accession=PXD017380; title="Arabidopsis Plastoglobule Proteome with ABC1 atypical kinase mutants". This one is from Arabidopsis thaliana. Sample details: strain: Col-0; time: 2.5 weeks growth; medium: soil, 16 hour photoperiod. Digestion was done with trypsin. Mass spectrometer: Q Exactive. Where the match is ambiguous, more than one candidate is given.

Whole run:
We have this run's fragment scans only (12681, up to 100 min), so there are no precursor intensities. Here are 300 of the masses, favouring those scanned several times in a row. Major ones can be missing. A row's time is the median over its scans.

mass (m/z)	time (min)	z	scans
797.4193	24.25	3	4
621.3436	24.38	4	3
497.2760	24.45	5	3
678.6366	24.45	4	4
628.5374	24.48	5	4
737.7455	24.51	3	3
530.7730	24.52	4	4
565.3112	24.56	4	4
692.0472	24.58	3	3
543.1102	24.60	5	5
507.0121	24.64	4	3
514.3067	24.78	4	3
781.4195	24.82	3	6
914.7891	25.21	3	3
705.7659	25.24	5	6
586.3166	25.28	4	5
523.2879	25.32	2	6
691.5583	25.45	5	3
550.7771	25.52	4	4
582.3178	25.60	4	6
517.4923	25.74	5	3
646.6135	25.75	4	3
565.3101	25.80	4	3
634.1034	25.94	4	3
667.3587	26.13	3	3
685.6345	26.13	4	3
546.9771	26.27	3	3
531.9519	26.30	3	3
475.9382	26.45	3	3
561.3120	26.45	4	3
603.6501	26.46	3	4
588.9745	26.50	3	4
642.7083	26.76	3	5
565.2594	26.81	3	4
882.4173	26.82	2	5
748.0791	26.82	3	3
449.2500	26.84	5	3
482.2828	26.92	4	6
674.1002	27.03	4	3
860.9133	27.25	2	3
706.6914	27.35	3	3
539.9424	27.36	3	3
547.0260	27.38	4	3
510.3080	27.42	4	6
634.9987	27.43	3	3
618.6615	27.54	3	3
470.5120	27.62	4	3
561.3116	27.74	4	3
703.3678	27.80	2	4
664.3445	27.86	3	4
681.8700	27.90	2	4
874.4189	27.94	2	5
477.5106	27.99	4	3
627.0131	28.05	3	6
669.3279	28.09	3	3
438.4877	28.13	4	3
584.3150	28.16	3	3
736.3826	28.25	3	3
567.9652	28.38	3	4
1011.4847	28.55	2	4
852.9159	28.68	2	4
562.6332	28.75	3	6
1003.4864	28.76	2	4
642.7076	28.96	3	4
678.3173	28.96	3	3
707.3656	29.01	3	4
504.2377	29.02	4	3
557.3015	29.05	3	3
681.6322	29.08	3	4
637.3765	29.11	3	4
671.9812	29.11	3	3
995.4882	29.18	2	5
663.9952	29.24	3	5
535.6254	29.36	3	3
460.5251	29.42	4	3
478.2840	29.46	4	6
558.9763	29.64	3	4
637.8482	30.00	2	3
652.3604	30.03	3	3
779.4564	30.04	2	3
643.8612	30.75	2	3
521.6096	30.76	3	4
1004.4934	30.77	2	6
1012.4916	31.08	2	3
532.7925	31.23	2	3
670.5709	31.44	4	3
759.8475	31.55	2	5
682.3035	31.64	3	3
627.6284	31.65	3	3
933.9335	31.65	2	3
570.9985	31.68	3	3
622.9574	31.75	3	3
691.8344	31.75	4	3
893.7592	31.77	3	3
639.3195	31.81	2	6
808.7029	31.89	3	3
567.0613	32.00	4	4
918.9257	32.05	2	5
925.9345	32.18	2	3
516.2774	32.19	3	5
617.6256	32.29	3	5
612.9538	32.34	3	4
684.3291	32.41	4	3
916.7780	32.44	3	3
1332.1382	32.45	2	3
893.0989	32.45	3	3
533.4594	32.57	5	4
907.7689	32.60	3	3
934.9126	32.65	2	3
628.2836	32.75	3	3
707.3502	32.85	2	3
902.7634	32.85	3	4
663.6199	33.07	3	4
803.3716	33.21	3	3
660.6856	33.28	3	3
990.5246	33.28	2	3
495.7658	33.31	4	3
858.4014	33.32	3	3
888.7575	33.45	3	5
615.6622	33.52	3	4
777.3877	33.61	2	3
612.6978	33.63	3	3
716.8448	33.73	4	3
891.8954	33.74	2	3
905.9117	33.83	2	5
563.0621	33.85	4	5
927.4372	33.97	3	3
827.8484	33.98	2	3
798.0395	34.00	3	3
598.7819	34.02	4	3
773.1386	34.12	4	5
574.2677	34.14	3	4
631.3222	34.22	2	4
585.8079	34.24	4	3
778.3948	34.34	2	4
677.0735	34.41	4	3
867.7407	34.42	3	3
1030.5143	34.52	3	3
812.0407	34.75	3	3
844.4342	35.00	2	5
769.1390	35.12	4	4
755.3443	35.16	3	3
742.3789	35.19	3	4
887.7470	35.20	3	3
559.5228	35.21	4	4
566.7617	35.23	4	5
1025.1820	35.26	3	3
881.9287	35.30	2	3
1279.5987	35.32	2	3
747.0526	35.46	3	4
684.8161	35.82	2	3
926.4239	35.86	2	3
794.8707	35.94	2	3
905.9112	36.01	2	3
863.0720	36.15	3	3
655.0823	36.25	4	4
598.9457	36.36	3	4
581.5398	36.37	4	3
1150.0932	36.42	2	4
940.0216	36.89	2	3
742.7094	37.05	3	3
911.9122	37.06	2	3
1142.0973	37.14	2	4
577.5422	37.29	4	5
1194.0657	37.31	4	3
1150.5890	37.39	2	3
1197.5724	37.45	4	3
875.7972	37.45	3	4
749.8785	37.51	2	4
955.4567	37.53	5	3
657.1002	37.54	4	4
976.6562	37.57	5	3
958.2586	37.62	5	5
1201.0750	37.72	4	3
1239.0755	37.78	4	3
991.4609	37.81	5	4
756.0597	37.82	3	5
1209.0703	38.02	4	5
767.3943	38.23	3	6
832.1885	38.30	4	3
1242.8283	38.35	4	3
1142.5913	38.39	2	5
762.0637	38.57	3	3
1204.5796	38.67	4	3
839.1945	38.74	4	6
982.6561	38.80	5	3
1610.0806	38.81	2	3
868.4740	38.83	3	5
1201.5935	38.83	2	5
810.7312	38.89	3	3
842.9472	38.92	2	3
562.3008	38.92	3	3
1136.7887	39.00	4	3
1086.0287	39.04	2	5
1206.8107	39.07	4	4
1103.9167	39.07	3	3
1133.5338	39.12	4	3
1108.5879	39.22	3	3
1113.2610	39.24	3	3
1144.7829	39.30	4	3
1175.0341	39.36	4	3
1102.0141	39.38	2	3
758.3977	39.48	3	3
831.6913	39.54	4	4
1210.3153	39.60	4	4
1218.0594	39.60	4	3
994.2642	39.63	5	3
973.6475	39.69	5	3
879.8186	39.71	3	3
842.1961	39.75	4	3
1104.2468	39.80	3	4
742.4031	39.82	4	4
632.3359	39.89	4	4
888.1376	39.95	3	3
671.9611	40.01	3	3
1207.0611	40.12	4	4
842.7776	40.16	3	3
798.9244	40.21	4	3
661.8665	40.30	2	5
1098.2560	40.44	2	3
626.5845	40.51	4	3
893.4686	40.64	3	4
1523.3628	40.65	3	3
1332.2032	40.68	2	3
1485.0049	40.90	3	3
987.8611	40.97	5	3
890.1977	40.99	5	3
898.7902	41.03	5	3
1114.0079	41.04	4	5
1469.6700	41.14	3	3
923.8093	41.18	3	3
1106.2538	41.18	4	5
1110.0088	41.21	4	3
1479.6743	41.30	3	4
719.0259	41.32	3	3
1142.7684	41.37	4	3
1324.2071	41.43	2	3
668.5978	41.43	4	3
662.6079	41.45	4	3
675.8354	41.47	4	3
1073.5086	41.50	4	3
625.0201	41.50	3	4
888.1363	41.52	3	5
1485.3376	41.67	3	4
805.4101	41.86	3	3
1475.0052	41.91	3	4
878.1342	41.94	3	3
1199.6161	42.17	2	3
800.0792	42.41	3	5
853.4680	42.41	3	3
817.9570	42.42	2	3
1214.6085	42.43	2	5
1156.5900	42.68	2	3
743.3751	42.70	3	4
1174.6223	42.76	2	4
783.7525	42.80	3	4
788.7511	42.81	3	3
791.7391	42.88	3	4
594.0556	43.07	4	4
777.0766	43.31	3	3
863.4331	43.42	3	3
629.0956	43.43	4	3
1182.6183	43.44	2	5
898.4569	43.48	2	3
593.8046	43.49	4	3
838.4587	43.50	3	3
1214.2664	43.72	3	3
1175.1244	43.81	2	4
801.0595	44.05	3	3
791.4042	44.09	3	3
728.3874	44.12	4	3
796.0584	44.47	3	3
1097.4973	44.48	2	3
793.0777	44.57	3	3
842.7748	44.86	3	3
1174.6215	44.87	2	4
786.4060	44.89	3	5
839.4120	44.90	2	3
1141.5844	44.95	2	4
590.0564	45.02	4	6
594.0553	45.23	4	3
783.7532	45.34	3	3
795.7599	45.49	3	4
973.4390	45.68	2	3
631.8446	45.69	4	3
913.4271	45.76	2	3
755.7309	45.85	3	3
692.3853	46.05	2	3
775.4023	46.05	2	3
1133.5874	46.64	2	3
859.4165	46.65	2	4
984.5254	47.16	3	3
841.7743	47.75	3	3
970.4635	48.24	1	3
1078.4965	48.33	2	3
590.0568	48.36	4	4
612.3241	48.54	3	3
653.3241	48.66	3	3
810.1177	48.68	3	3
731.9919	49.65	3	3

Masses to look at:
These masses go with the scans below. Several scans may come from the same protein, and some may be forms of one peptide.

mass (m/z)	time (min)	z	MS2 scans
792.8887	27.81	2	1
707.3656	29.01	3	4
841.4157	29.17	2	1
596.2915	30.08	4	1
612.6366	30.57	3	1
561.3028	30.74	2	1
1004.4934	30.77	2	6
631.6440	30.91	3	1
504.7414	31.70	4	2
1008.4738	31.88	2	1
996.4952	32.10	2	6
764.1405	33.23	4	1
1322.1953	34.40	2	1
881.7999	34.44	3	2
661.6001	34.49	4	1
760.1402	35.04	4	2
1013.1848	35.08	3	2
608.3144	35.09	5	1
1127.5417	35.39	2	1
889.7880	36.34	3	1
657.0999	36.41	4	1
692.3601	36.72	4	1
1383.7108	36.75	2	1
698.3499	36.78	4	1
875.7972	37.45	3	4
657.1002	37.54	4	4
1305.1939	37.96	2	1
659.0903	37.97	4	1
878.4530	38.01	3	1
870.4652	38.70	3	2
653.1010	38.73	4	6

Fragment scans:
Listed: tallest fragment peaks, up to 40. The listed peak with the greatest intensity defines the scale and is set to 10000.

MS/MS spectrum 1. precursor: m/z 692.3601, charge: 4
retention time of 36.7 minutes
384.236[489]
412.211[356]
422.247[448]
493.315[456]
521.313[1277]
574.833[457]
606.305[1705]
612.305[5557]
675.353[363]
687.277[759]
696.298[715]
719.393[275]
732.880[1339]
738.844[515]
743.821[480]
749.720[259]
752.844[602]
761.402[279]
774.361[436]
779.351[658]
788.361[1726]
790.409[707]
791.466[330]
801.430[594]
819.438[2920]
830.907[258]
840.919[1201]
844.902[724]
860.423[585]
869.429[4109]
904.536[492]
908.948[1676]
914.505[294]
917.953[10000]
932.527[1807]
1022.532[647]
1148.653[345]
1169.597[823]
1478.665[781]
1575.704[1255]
Proposed peptide: VGGPPLPSGGLPGTDNSDQARDFSLALK
Certainty: probable, 90%
Peak labels: a6 493.315; b6 521.313; y10++ 574.833; y17+++ 612.305; y13++ 732.880; b10-H2O 801.430; b10 819.438; y15++ 840.919; y16-H2O++ 860.423; y16++ 869.429; a11 904.536; y17-H2O++ 908.948; b11-H2O 914.505; y17++ 917.953; b11 932.527; y10 1148.653

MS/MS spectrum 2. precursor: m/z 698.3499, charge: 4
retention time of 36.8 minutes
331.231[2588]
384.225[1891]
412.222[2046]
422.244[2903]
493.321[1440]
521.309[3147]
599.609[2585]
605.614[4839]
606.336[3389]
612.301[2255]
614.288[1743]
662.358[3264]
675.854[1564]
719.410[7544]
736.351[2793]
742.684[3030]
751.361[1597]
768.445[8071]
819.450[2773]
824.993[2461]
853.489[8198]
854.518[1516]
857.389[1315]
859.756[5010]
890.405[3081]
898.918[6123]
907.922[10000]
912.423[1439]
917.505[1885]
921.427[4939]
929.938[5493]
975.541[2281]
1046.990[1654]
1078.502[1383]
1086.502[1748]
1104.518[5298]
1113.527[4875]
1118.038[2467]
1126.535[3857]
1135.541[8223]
Proposed peptide: VGGPPLPSGGLPGTDNSDQARDFSLALK + an aluminium ion in place of three protons (+23.958 Da) (site open)
Certainty: possible, 40%
Not ruled out: something unlisted [possible, 60%]
Peak labels: y3 331.231; internal PSGGL 412.222; b6 521.309; y12++ 675.854; b10 819.450; y25+++ 859.756; y17-NH3++ 921.427; y17++ 929.938; y21-NH3++ 1078.502; y22-H2O++ 1126.535; y22++ 1135.541

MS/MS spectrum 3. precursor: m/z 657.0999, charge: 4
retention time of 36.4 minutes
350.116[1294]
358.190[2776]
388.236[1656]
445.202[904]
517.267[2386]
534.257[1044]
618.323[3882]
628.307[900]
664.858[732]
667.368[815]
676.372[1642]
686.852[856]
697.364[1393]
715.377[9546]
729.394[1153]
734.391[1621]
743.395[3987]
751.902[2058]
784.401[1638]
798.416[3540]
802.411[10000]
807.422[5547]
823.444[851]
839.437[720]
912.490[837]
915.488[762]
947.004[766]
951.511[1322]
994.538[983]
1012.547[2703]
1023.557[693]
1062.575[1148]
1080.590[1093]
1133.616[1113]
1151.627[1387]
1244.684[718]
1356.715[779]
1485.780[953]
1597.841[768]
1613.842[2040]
Proposed peptide: unidentified

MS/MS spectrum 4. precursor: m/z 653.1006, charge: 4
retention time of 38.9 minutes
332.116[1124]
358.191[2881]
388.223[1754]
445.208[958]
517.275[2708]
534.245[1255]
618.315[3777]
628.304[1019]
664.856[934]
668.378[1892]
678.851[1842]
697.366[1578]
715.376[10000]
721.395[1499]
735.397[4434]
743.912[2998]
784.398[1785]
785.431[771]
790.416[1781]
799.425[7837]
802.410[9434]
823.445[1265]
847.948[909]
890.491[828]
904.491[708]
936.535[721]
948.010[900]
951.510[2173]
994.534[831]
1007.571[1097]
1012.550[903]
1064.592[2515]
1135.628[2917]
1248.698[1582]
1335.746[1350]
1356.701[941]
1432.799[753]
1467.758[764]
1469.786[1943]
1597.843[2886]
Proposed peptide: DFSLALKDRFYIQPLSPTEAAAR
Certainty: probable, 90%
Peak labels: y7++ 358.191; b4-H2O 445.208; y5 517.275; y6 618.315; b11++ 678.851; y7-H2O 697.366; y7 715.376; b12++ 735.397; y8-H2O 784.398; b13-H2O++ 790.416; b13++ 799.425; y8 802.410; b14++ 847.948; b15++ 904.491; b16++ 948.010; y10-H2O 994.534; y10 1012.550; b11 1356.701; b12 1469.786; b13 1597.843

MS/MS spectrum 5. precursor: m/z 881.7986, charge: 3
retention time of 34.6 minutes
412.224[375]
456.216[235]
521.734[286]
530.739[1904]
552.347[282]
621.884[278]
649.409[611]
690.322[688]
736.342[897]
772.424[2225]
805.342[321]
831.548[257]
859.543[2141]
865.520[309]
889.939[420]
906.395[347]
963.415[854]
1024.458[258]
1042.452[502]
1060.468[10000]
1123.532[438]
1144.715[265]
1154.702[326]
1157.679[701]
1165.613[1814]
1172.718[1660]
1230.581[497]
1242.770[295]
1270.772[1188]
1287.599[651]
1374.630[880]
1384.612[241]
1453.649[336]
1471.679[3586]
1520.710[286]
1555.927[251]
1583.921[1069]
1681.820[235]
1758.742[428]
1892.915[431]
Proposed peptide: EAIPIKVGGPPLPSGGLPGTDNSDQAR
Certainty: confident, 99%
Peak labels: internal PSGGL 412.224; y10-H2O++ 521.734; y10++ 530.739; y6 690.322; y15++ 736.342; y7 805.342; b9 865.520; y18++ 889.939; y8 906.395; y9 963.415; y10-H2O 1042.452; y10 1060.468; a12 1144.715; b12-H2O 1154.702; y24++ 1165.613; b12 1172.718; y12 1230.581; y13 1287.599; y14 1374.630; y15 1471.679; a17 1555.927; b17 1583.921; y17 1681.820; y20 1892.915

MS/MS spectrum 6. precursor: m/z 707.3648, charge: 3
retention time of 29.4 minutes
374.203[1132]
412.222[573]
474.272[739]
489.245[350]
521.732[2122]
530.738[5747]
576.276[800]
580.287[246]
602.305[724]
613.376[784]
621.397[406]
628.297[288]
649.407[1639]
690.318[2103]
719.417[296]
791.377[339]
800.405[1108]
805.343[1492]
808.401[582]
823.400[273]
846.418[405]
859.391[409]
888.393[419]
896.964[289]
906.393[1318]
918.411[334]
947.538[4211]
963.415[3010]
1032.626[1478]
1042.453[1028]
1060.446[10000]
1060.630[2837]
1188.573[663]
Against scan 5, the neutral mass is about 523.30 Da lighter. Recurring here: scan 5's y6, y7, y8, y9 and y10++. Moved by the same mass: scan 5's b12 to 649.407 (b7 here), b17 to 1060.630 (b12 here).
Proposed peptide: KVGGPPLPSGGLPGTDNSDQAR
Certainty: probable, 90%
Peak labels: internal PSGGL 412.222; b11++ 474.272; y4 489.245; y10-H2O++ 521.732; y10++ 530.738; y5 576.276; b7 649.407; y6 690.318; y7 805.343; y8-H2O 888.393; y8 906.393; b11 947.538; y9 963.415; a12 1032.626; y10-H2O 1042.453; b12 1060.630

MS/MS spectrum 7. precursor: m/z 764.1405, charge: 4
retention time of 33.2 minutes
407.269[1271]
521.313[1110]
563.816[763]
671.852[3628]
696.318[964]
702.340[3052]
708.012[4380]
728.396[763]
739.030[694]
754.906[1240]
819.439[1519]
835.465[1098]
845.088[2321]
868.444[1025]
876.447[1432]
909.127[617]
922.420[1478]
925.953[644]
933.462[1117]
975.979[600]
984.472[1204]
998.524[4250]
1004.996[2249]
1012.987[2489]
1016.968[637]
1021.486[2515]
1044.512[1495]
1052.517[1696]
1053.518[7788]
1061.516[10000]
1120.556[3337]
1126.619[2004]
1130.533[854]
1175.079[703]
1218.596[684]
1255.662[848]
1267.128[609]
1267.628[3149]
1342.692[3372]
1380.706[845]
Proposed peptide: VGGPPLPSGGLP(+15.99)GTDNSDQARDFSLALKDR
Certainty: unlikely, 30%
Not ruled out: something unlisted [likely, 70%]
Peak labels: b6 521.313; y19+++ 708.012; b10 819.439; y24+++ 845.088; y15++ 868.444; y16++ 925.953; y18++ 1004.996; y19-H2O++ 1052.517; y19++ 1061.516; y22++ 1175.079; y23++ 1218.596; y24++ 1267.128

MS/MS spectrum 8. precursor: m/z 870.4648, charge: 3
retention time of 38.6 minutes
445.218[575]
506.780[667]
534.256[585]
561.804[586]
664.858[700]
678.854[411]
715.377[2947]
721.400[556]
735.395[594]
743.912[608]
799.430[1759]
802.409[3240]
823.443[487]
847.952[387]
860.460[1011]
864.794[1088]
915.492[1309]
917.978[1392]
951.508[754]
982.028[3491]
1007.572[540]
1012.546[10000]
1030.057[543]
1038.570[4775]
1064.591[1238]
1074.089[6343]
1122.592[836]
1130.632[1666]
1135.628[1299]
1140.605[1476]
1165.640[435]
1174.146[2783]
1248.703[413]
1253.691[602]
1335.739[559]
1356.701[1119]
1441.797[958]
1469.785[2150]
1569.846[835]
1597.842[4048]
The same neutral mass as scan 4, in a different charge state and at about the same time. The peaks in common include scan 4's b12, b12++, b13, b13++, b14++, y7, y8 and y10.
Proposed peptide: DFSLALKDRFYIQPLSPTEAAAR
Certainty: confident, 99%
Peak labels: y10++ 506.780; b5 534.256; y11-H2O++ 561.804; b11++ 678.854; y7 715.377; b12++ 735.395; b13++ 799.430; y8 802.409; b14++ 847.952; y15++ 860.460; parent-NH3+++ 864.794; y9 915.492; y16++ 917.978; y17++ 982.028; y10 1012.546; y18-NH3++ 1030.057; y18++ 1038.570; y19++ 1074.089; y11-H2O 1122.592; y20++ 1130.632; y11 1140.605; y21-NH3++ 1165.640; y21++ 1174.146; y12 1253.691; b11 1356.701; a12 1441.797; b12 1469.785; a13 1569.846; b13 1597.842

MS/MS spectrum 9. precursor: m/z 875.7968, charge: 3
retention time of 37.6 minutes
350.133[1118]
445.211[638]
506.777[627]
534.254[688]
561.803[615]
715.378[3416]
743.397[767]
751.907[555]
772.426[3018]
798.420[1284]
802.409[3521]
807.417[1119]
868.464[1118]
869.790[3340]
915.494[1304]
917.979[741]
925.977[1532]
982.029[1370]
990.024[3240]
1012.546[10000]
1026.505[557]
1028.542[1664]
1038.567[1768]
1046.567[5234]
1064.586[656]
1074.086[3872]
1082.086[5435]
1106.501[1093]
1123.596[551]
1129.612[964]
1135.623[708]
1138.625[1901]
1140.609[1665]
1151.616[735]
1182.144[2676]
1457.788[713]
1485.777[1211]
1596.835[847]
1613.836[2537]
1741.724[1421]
Proposed peptide: unknown

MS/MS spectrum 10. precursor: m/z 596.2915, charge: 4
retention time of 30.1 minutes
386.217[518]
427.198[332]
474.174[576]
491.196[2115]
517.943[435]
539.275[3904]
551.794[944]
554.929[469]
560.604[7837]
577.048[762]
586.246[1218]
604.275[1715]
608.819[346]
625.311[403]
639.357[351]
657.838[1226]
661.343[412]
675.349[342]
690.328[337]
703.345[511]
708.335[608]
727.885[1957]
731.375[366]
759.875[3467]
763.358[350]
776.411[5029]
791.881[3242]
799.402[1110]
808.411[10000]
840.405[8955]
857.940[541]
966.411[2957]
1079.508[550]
Proposed peptide: M(+15.99)GTNALVPGFEMGIRDM(+31.99)KPGGR
Certainty: unlikely, 20%
Not ruled out: M(+15.99)GTNALVPGFEM(+31.99)GIRDMKPGGR [unlikely, 15%]; something unlisted [likely, 65%]
Peak labels (top candidate): y4 386.217; b5-NH3 474.174; b5 491.196; y15+++ 560.604; b6 604.275; y11++ 625.311; a7 675.349; b7 703.345; y13++ 763.358; y14++ 791.881; y15++ 840.405

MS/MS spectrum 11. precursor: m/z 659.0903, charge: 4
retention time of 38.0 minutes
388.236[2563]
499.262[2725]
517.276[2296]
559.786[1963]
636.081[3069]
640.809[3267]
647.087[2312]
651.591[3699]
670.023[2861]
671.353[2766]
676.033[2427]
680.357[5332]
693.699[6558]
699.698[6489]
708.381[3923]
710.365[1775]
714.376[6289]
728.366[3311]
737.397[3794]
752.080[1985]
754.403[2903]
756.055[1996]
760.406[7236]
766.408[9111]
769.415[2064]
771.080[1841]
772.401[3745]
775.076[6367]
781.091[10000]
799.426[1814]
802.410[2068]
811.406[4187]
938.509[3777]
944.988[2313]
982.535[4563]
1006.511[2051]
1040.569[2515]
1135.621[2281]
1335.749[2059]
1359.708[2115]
Proposed peptide: DFSLALKDRFYIQPLSPTEAAAR plus an aluminium ion in place of three protons (+23.958 Da), site not determined
Certainty: possible, 40%
Not ruled out: something unlisted [possible, 60%]
Peak labels: y4 388.236; y5-H2O 499.262; y5 517.276; y8 802.410; b13++ 811.406

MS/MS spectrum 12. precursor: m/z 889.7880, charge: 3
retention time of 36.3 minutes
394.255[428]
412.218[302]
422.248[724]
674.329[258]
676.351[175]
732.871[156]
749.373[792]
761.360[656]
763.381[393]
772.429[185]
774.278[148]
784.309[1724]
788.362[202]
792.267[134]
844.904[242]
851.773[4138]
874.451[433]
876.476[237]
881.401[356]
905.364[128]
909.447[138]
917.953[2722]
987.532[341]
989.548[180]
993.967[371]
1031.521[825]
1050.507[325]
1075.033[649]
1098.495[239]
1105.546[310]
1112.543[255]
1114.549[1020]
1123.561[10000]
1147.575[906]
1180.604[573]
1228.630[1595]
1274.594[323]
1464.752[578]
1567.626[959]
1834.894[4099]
Proposed peptide: GGPPLPSGGLPGTDNSDQARDFSLALK
Certainty: probable, 90%
Peak labels: internal PSGGL 412.218; y13++ 732.871; y25+++ 851.773; y17-NH3++ 909.447; y17++ 917.953; b12 987.532; y20++ 1031.521; y21++ 1075.033; y22-H2O++ 1114.549; y22++ 1123.561; y24++ 1228.630; y13 1464.752; y17 1834.894

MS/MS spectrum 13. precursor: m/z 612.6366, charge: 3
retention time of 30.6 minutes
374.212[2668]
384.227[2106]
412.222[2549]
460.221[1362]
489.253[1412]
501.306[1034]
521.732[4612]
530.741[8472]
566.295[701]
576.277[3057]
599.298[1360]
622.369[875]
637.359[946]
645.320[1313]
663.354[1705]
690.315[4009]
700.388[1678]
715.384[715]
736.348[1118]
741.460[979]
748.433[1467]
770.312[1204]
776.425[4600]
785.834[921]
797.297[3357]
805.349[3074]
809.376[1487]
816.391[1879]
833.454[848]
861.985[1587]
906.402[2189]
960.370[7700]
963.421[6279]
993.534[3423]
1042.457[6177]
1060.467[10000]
Compared with scan 6, this peptide measures about 284.18 Da lighter. The peaks in common include scan 6's y4, y5, y6, y7, y8, y9 and y10++. Shifted by that mass: that scan's b11 to 663.354 (b8 here).
Proposed peptide: GPPLPSGGLPGTDNSDQAR
Certainty: confident, 99%
Peak labels: y3 374.212; internal PSGGL 412.222; y4 489.253; y10-H2O++ 521.732; y10++ 530.741; y5 576.277; b8 663.354; y6 690.315; y15++ 736.348; b9 776.425; y7 805.349; y8 906.402; y9 963.421; y10-H2O 1042.457; y10 1060.467

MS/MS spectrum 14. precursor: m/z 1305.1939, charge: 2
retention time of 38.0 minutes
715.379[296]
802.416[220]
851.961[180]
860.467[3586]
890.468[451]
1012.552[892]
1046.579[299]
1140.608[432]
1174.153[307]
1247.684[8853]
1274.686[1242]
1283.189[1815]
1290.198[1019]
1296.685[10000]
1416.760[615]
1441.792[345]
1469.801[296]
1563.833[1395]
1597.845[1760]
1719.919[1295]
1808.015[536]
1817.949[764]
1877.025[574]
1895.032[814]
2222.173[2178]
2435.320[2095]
Same neutral mass as scan 4, in a different charge state. Recurring here: that scan's b12, b13, y7, y8 and y10.
Proposed peptide: DFSLALKDRFYIQPLSPTEAAAR
Certainty: probable, 90%
Peak labels: y7 715.379; y8 802.416; y15-NH3++ 851.961; y15++ 860.467; b8 890.468; y10 1012.552; b9 1046.579; y11 1140.608; y21++ 1174.153; y22++ 1247.684; parent-NH3++ 1296.685; y13 1416.760; a12 1441.792; b12 1469.801; y14 1563.833; b13 1597.845; y15 1719.919; b15 1808.015; y16-NH3 1817.949; b16-H2O 1877.025; b16 1895.032; b19 2222.173; b22 2435.320

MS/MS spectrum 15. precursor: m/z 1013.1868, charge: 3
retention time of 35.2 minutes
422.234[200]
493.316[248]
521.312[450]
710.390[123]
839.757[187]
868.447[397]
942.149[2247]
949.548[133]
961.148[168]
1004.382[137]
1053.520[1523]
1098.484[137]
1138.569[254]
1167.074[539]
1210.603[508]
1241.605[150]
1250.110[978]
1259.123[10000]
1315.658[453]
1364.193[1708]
Compared with scan 1, the neutral mass is about 271.13 Da heavier. The peaks in common include scan 1's b6. Shifted by that mass, divided by the ion's charge: that scan's y10++ to 710.390 (y12++ here), y13++ to 868.447 (y15++ here), y17++ to 1053.520 (y19++ here).
Proposed peptide: VGGPPLPSGGLPGTDNSDQARDFSLALKDR
Certainty: probable, 90%
Peak labels: a6 493.316; b6 521.312; y12++ 710.390; y15++ 868.447; y27+++ 942.149; y8 949.548; y19++ 1053.520; y21++ 1138.569; y22++ 1167.074; y23++ 1210.603; y24-H2O++ 1250.110; y24++ 1259.123; y25++ 1315.658; y26++ 1364.193

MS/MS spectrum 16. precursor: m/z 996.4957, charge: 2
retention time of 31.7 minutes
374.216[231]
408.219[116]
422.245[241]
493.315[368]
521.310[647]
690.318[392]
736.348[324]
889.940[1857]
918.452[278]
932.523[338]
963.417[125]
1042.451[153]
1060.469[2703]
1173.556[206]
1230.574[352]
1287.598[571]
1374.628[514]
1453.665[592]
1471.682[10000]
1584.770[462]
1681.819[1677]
Relative to scan 6, this peptide measures about 128.10 Da lighter. Shared peaks include that scan's y6 and y9. Moved by the same mass: that scan's b7 to 521.310 (b6 here), b12 to 932.523 (b11 here).
Proposed peptide: VGGPPLPSGGLPGTDNSDQAR
Certainty: confident, 99%
Peak labels: y3 374.216; a6 493.315; b6 521.310; y6 690.318; y15++ 736.348; y18++ 889.940; y19++ 918.452; b11 932.523; y9 963.417; y10-H2O 1042.451; y10 1060.469; y11 1173.556; y12 1230.574; y13 1287.598; y14 1374.628; y15-H2O 1453.665; y15 1471.682; y16 1584.770; y17 1681.819

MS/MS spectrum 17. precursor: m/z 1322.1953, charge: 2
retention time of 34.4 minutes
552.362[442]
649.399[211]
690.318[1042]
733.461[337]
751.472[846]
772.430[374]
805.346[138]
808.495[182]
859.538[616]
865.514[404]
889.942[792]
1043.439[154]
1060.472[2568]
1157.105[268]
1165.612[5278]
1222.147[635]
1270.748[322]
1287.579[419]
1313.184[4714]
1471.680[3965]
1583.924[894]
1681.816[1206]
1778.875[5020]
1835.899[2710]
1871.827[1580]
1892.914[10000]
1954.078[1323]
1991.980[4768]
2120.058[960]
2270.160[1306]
Same neutral mass as scan 5, at another charge and at about the same time. Recurring here: scan 5's y7, y10, y13, y15, y17, y18++, y20 and y24++.
Proposed peptide: EAIPIKVGGPPLPSGGLPGTDNSDQAR
Certainty: confident, 99%
Peak labels: y6 690.318; b7-H2O 733.461; b7 751.472; y7 805.346; b8 808.495; b9 865.514; y18++ 889.942; y10-NH3 1043.439; y10 1060.472; y24-NH3++ 1157.105; y24++ 1165.612; y25++ 1222.147; y13 1287.579; parent-H2O++ 1313.184; y15 1471.680; b17 1583.924; y17 1681.816; y18 1778.875; y19 1835.899; y20 1892.914; b21 1954.078; y21 1991.980; y22 2120.058; b24 2270.160

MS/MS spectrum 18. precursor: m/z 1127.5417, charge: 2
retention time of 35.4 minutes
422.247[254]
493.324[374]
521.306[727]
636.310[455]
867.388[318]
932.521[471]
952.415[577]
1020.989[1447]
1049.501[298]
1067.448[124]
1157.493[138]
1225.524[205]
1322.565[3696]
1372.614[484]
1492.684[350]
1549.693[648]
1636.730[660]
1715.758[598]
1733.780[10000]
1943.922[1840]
Relative to scan 16, this peptide measures about 262.09 Da heavier. Shared peaks include scan 16's b6 and b11. Shifted by that mass: scan 16's y3 to 636.310 (y5 here), y6 to 952.415 (y8 here), y9 to 1225.524 (y11 here), y10 to 1322.565 (y12 here), y12 to 1492.684 (y14 here).
Proposed peptide: VGGPPLPSGGLPGTDNSDQARDF
Certainty: confident, 99%
Peak labels: b6 521.306; y5 636.310; y17++ 867.388; b11 932.521; y8 952.415; y20++ 1020.989; y21++ 1049.501; y9 1067.448; y11 1225.524; y12 1322.565; y14 1492.684; y15 1549.693; y16 1636.730; y17-H2O 1715.758; y17 1733.780; y19 1943.922

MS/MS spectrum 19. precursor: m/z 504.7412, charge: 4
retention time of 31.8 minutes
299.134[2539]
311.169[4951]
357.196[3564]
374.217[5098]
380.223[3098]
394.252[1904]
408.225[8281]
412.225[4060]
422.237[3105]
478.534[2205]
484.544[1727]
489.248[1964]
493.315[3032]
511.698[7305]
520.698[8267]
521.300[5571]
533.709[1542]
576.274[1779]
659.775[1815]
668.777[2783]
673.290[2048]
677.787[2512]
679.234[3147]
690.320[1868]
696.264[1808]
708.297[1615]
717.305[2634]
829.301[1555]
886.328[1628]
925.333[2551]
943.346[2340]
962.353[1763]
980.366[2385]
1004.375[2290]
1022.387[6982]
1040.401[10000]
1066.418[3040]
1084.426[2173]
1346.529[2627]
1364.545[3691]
Proposed peptide: VGGPPLPSGGLPGTDNSDQAR with an aluminium ion in place of three protons (+23.958 Da); the site is not settled
Certainty: possible, 40%
Not ruled out: something unlisted [possible, 60%]
Peak labels: internal PSGG 299.134; b4 311.169; y3 374.217; b5 408.225; y4 489.248; a6 493.315; b6 521.300; y10-H2O++ 533.709; y5 576.274; y6-NH3 673.290; y6 690.320; y7 829.301; y10-H2O 1066.418; y10 1084.426

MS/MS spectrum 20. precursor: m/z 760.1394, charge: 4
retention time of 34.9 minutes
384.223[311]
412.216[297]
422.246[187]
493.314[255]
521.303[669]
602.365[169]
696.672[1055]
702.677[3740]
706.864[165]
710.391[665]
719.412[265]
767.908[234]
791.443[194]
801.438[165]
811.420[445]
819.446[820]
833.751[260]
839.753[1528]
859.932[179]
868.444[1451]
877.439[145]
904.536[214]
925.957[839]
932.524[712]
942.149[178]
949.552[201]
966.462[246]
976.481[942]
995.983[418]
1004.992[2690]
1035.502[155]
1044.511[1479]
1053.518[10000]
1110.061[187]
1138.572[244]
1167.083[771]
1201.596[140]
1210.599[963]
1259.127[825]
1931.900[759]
The same neutral mass as scan 15, in a different charge state and at about the same time. The peaks in common include that scan's y12++, y15++, y19++, y21++, y22++, y23++, y24++ and y27+++.
Proposed peptide: VGGPPLPSGGLPGTDNSDQARDFSLALKDR
Certainty: confident, 99%
Peak labels: y5 602.365; y19+++ 702.677; y27++++ 706.864; y12++ 710.391; y13++ 767.908; a10 791.443; y14++ 811.420; b10 819.446; y24+++ 839.753; y15-NH3++ 859.932; y15++ 868.444; y25+++ 877.439; y16++ 925.957; b11 932.524; y27+++ 942.149; y8 949.552; y17++ 976.481; y18-H2O++ 995.983; y18++ 1004.992; y19-H2O++ 1044.511; y19++ 1053.518; y20++ 1110.061; y21++ 1138.572; y22++ 1167.083; y23-H2O++ 1201.596; y23++ 1210.599; y24++ 1259.127

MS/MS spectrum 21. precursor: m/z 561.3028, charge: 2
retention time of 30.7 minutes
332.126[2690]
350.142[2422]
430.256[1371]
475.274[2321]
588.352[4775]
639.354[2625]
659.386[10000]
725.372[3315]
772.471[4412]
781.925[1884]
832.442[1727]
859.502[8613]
Proposed peptide: DFSLALK(+57.02)DR
Certainty: likely, 65%
Not ruled out: DFSLALKD(+57.02)R [unlikely, 5%]; something unlisted [unlikely, 30%]
Peak labels (top candidate): b3-H2O 332.126; y7++ 430.256; y4 588.352; y5 659.386; y6 772.471; y7 859.502

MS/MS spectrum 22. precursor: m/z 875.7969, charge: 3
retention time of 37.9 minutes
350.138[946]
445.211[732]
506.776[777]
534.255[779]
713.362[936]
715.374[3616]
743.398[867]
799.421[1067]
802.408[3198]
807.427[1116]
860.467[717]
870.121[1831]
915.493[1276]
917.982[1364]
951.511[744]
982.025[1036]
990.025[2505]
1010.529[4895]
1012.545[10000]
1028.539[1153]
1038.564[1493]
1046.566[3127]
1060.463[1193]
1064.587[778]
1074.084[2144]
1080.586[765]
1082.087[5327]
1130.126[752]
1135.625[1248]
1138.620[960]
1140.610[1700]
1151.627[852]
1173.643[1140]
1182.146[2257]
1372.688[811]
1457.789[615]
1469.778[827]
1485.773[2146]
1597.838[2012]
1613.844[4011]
Proposed peptide: no peptide assigned

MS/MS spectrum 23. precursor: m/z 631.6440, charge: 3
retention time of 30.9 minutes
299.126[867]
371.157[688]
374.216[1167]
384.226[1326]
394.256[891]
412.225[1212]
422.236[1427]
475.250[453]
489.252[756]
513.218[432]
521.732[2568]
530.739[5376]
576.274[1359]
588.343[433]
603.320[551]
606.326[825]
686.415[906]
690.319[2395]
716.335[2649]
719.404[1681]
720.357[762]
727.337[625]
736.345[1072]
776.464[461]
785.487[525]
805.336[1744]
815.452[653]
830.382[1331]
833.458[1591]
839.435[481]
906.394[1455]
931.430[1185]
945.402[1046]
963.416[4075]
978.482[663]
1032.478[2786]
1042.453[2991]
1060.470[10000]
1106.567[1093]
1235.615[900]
Relative to scan 13, the neutral mass is about 57.02 Da heavier. Shared peaks include scan 13's y3, y5, y6, y8, y9, y10, y10++ and y15++. Moved by the same mass: scan 13's b9 to 833.458 (b10 here).
Proposed peptide: GGPPLPSGGLPGTDNSDQAR
Certainty: confident, 99%
Peak labels: internal PGTD 371.157; y3 374.216; y10-H2O++ 521.732; y10++ 530.739; y5 576.274; b7 606.326; y6 690.319; y15-H2O++ 727.337; y15++ 736.345; b10-H2O 815.452; b10 833.458; y8 906.394; y9-H2O 945.402; y9 963.416; y10-H2O 1042.453; y10 1060.470

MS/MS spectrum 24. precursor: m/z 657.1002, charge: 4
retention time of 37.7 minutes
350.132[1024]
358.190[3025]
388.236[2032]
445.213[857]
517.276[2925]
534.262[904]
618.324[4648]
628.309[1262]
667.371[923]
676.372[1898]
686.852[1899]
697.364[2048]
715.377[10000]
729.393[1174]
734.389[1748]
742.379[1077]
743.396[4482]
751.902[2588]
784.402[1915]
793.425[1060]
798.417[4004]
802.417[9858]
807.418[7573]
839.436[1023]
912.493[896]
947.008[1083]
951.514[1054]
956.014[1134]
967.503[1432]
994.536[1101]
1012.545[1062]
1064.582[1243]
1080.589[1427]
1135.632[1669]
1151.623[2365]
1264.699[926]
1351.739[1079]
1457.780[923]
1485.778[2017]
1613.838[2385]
Proposed peptide: unknown

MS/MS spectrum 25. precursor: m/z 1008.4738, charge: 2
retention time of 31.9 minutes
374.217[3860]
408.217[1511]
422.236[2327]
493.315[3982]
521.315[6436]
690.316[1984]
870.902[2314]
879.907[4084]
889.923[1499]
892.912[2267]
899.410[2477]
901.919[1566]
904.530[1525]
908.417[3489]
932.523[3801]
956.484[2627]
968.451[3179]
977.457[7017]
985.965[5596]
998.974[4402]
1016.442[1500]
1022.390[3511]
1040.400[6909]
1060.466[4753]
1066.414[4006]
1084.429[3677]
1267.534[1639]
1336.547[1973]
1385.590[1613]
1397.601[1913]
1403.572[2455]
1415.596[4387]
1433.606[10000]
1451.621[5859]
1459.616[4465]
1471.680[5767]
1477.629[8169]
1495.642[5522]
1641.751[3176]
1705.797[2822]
Proposed peptide: VGGPPLPSGGLPGTDNSDQAR with an aluminium ion in place of three protons (+23.958 Da) (unlocalised)
Certainty: possible, 40%
Not ruled out: something unlisted [possible, 60%]
Peak labels: y3 374.217; a6 493.315; b6 521.315; y6 690.316; y18-H2O++ 892.912; y18++ 901.919; a11 904.530; b11 932.523; y10-H2O 1066.414; y10 1084.429; y15-H2O 1477.629; y15 1495.642; y17 1705.797

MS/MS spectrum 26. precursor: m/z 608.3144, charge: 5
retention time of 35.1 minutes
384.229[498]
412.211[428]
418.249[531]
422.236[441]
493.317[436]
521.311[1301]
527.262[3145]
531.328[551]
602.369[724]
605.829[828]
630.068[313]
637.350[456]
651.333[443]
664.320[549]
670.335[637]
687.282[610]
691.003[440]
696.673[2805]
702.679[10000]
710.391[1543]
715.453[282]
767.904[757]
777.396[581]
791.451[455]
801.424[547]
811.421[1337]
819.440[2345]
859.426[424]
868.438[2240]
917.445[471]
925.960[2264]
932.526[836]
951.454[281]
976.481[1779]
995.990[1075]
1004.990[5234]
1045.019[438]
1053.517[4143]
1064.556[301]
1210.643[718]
The same neutral mass as scan 15, in a different charge state and at about the same time. The peaks in common include scan 15's b6, y12++, y15++ and y19++.
Proposed peptide: VGGPPLPSGGLPGTDNSDQARDFSLALKDR
Certainty: confident, 99%
Peak labels: y3 418.249; a6 493.317; b6 521.311; y4 531.328; y5 602.369; y11-H2O++ 637.350; y17+++ 651.333; y18+++ 670.335; y19+++ 702.679; y12++ 710.391; y6 715.453; y13++ 767.904; b10-H2O 801.424; y14++ 811.421; b10 819.440; y15-H2O++ 859.426; y15++ 868.438; y16-NH3++ 917.445; y16++ 925.960; b11 932.526; y17++ 976.481; y18-H2O++ 995.990; y18++ 1004.990; b22++ 1045.019; y19++ 1053.517

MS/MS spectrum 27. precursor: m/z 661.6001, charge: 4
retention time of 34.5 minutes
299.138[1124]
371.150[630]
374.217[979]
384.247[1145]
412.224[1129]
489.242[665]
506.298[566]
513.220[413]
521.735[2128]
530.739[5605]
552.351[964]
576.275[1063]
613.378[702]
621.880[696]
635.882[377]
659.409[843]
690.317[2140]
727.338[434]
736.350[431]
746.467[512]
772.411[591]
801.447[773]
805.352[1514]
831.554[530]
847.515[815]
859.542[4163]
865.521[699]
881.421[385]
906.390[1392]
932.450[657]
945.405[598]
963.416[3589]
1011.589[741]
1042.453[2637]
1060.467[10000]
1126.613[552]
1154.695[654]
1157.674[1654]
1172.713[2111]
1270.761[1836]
Same neutral mass as scan 5, in a different charge state and at about the same time. Shared peaks include scan 5's b12, y6, y7, y8, y9, y10, y10++ and y15++.
Proposed peptide: EAIPIKVGGPPLPSGGLPGTDNSDQAR
Certainty: probable, 90%
Peak labels: internal PSGG 299.138; y3 374.217; y4 489.242; b5-H2O 506.298; y10-H2O++ 521.735; y10++ 530.739; internal PIKVGG 552.351; y5 576.275; y6 690.317; y15-H2O++ 727.338; y15++ 736.350; y7 805.352; b9-H2O 847.515; b9 865.521; y18-NH3++ 881.421; y8 906.390; y9-H2O 945.405; y9 963.416; y10-H2O 1042.453; y10 1060.467; b12-H2O 1154.695; b12 1172.713

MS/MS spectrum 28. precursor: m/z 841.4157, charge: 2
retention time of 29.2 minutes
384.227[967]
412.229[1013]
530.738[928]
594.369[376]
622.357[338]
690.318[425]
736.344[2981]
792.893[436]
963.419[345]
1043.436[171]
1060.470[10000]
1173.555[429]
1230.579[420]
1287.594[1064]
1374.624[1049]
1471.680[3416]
Compared with scan 13, this peptide measures about 154.07 Da lighter. Recurring here: scan 13's y6, y9, y10, y10++ and y15++. Shifted by that mass: that scan's b9 to 622.357 (b7 here).
Proposed peptide: PLPSGGLPGTDNSDQAR
Certainty: confident, 99%
Peak labels: y10++ 530.738; b7 622.357; y6 690.318; y15++ 736.344; y16++ 792.893; y9 963.419; y10-NH3 1043.436; y10 1060.470; y11 1173.555; y12 1230.579; y13 1287.594; y14 1374.624; y15 1471.680

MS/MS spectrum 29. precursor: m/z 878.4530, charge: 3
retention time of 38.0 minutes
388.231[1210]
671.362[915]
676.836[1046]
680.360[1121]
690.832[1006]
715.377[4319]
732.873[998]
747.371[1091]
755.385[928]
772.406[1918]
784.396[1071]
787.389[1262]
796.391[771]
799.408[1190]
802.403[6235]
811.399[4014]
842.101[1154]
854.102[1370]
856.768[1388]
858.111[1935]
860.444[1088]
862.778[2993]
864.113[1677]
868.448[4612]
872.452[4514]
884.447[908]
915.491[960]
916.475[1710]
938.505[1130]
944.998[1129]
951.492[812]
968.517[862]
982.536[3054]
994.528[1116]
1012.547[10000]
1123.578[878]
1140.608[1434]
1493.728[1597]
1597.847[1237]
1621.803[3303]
Proposed peptide: DFSLALKDRFYIQPLSPTEAAAR plus an aluminium ion in place of three protons (+23.958 Da), site not determined
Certainty: possible, 40%
Not ruled out: something unlisted [possible, 60%]
Peak labels: y4 388.231; b11++ 690.832; y7 715.377; b12++ 747.371; y8-H2O 784.396; b7 799.408; y8 802.403; b13++ 811.399; parent-H2O+++ 872.452; y9 915.491; b15++ 916.475; y10-H2O 994.528; y10 1012.547; b19++ 1123.578; y11 1140.608; b12 1493.728; b13 1621.803

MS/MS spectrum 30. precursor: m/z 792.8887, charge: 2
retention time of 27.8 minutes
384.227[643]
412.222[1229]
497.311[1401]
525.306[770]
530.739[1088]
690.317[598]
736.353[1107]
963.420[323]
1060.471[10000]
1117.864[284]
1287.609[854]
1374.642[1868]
Against scan 28, this peptide measures about 97.05 Da lighter. Shared peaks include that scan's y6, y9, y10, y10++, y13, y14 and y15++. Shifted by that mass: scan 28's b7 to 525.306 (b6 here).
Proposed peptide: LPSGGLPGTDNSDQAR
Certainty: probable, 90%
Peak labels: a5 384.227; b5 412.222; a6 497.311; b6 525.306; y10++ 530.739; y6 690.317; y15++ 736.353; y9 963.420; y10 1060.471; y13 1287.609; y14 1374.642

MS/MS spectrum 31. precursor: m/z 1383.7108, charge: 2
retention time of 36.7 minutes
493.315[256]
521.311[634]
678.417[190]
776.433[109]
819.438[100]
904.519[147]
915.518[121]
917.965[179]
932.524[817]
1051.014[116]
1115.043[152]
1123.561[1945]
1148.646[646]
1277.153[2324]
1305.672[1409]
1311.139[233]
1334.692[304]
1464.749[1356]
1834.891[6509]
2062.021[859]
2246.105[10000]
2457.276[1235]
Same neutral mass as scan 1, at another charge and at about the same time. Shared peaks include that scan's b6, b10, b11 and y10.
Proposed peptide: VGGPPLPSGGLPGTDNSDQARDFSLALK
Certainty: probable, 90%
Peak labels: a6 493.315; b6 521.311; y6 678.417; b10 819.438; b11 932.524; y22-NH3++ 1115.043; y22++ 1123.561; y10 1148.646; y25++ 1277.153; y26++ 1305.672; y13 1464.749; y17 1834.891; y20 2062.021; y22 2246.105

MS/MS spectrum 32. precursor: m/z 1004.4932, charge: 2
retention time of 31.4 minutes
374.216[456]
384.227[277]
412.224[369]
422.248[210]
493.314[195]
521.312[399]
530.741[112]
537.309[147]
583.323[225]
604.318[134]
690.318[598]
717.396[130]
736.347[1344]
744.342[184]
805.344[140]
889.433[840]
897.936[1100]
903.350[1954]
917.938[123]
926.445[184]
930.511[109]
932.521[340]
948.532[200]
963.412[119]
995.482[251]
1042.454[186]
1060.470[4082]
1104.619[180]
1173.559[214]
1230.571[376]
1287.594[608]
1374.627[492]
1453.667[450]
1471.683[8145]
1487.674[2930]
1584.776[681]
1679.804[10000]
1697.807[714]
Compared with scan 16, this peptide measures about 15.99 Da heavier. The peaks in common include scan 16's y10, y11, y12, y13, y14, y15, y15++ and y16. Moved by the same mass, divided by the ion's charge: that scan's b6 to 537.309, b11 to 948.532, y17 to 1697.807, y18++ to 897.936, y19++ to 926.445.
Proposed peptide: VGGPP(+15.99)LPSGGLPGTDNSDQAR
Certainty: likely, 70%
Not ruled out: VGGP(+15.99)PLPSGGLPGTDNSDQAR [unlikely, 5%]; something unlisted [unlikely, 25%]
Peak labels (top candidate): y3 374.216; internal PSGGL 412.224; y10++ 530.741; b6 537.309; y6 690.318; y15++ 736.347; y7 805.344; y18-NH3++ 889.433; y18++ 897.936; y19-NH3++ 917.938; y19++ 926.445; b11-H2O 930.511; b11 948.532; y9 963.412; parent-H2O++ 995.482; y10-H2O 1042.454; y10 1060.470; y11 1173.559; y12 1230.571; y13 1287.594; y14 1374.627; y15-H2O 1453.667; y15 1471.683; y16 1584.776; y17-H2O 1679.804; y17 1697.807

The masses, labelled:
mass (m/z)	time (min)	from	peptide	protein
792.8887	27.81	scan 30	LPSGGLPGTDNSDQAR	PSBQ2
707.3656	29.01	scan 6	KVGGPPLPSGGLPGTDNSDQAR	PSBQ2
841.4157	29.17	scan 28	PLPSGGLPGTDNSDQAR	PSBQ2
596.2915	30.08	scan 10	M(+15.99)GTNALVPGFEMGIRDM(+31.99)KPGGR (only a guess)	FKBP20-2, if the peptide is right
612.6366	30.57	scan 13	GPPLPSGGLPGTDNSDQAR	PSBQ2
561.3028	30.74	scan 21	DFSLALK(+57.02)DR (uncertain)	PSBQ2, if the peptide is right
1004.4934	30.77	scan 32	VGGPP(+15.99)LPSGGLPGTDNSDQAR (uncertain)	PSBQ2, if the peptide is right
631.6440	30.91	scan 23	GGPPLPSGGLPGTDNSDQAR	PSBQ2
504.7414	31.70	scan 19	VGGPPLPSGGLPGTDNSDQAR plus an aluminium ion in place of three protons (+23.958 Da), site not determined (only a guess)	PSBQ2, if the peptide is right
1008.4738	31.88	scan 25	VGGPPLPSGGLPGTDNSDQAR, carrying an aluminium ion in place of three protons (+23.958 Da) at an undetermined site (only a guess)	PSBQ2, if the peptide is right
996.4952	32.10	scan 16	VGGPPLPSGGLPGTDNSDQAR	PSBQ2
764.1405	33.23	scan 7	VGGPPLPSGGLP(+15.99)GTDNSDQARDFSLALKDR (only a guess)	PSBQ2, if the peptide is right
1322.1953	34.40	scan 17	EAIPIKVGGPPLPSGGLPGTDNSDQAR	PSBQ2
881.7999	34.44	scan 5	EAIPIKVGGPPLPSGGLPGTDNSDQAR	PSBQ2
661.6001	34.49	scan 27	EAIPIKVGGPPLPSGGLPGTDNSDQAR	PSBQ2
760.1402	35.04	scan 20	VGGPPLPSGGLPGTDNSDQARDFSLALKDR	PSBQ2
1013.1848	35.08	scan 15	VGGPPLPSGGLPGTDNSDQARDFSLALKDR	PSBQ2
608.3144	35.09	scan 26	VGGPPLPSGGLPGTDNSDQARDFSLALKDR	PSBQ2
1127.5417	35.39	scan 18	VGGPPLPSGGLPGTDNSDQARDF	PSBQ2
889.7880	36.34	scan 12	GGPPLPSGGLPGTDNSDQARDFSLALK	PSBQ2
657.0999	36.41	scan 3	unknown	-
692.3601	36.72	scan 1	VGGPPLPSGGLPGTDNSDQARDFSLALK	PSBQ2
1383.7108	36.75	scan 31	VGGPPLPSGGLPGTDNSDQARDFSLALK	PSBQ2
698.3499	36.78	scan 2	VGGPPLPSGGLPGTDNSDQARDFSLALK with an aluminium ion in place of three protons (+23.958 Da) (unlocalised) (only a guess)	PSBQ2, if the peptide is right
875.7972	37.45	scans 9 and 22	unknown	-
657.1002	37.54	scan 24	unknown	-
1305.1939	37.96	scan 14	DFSLALKDRFYIQPLSPTEAAAR	PSBQ2
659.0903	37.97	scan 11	DFSLALKDRFYIQPLSPTEAAAR with an aluminium ion in place of three protons (+23.958 Da); the site is not settled (only a guess)	PSBQ2, if the peptide is right
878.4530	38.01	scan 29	DFSLALKDRFYIQPLSPTEAAAR + an aluminium ion in place of three protons (+23.958 Da) (site open) (only a guess)	PSBQ2, if the peptide is right
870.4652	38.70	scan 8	DFSLALKDRFYIQPLSPTEAAAR	PSBQ2
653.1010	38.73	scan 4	DFSLALKDRFYIQPLSPTEAAAR	PSBQ2

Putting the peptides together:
- Scans 1, 4, 5, 6, 8, 12, 13, 14, 15, 16, 17, 18, 20, 23, 26, 27, 28, 30 and 31: 12 peptides of Oxygen-evolving enhancer protein 3-2, chloroplastic (PSBQ2, Q41932). These scans cover residues 83-132 of its 230 residues. Scans 2, 7, 11, 19, 21, 25, 29 and 32 may belong here too.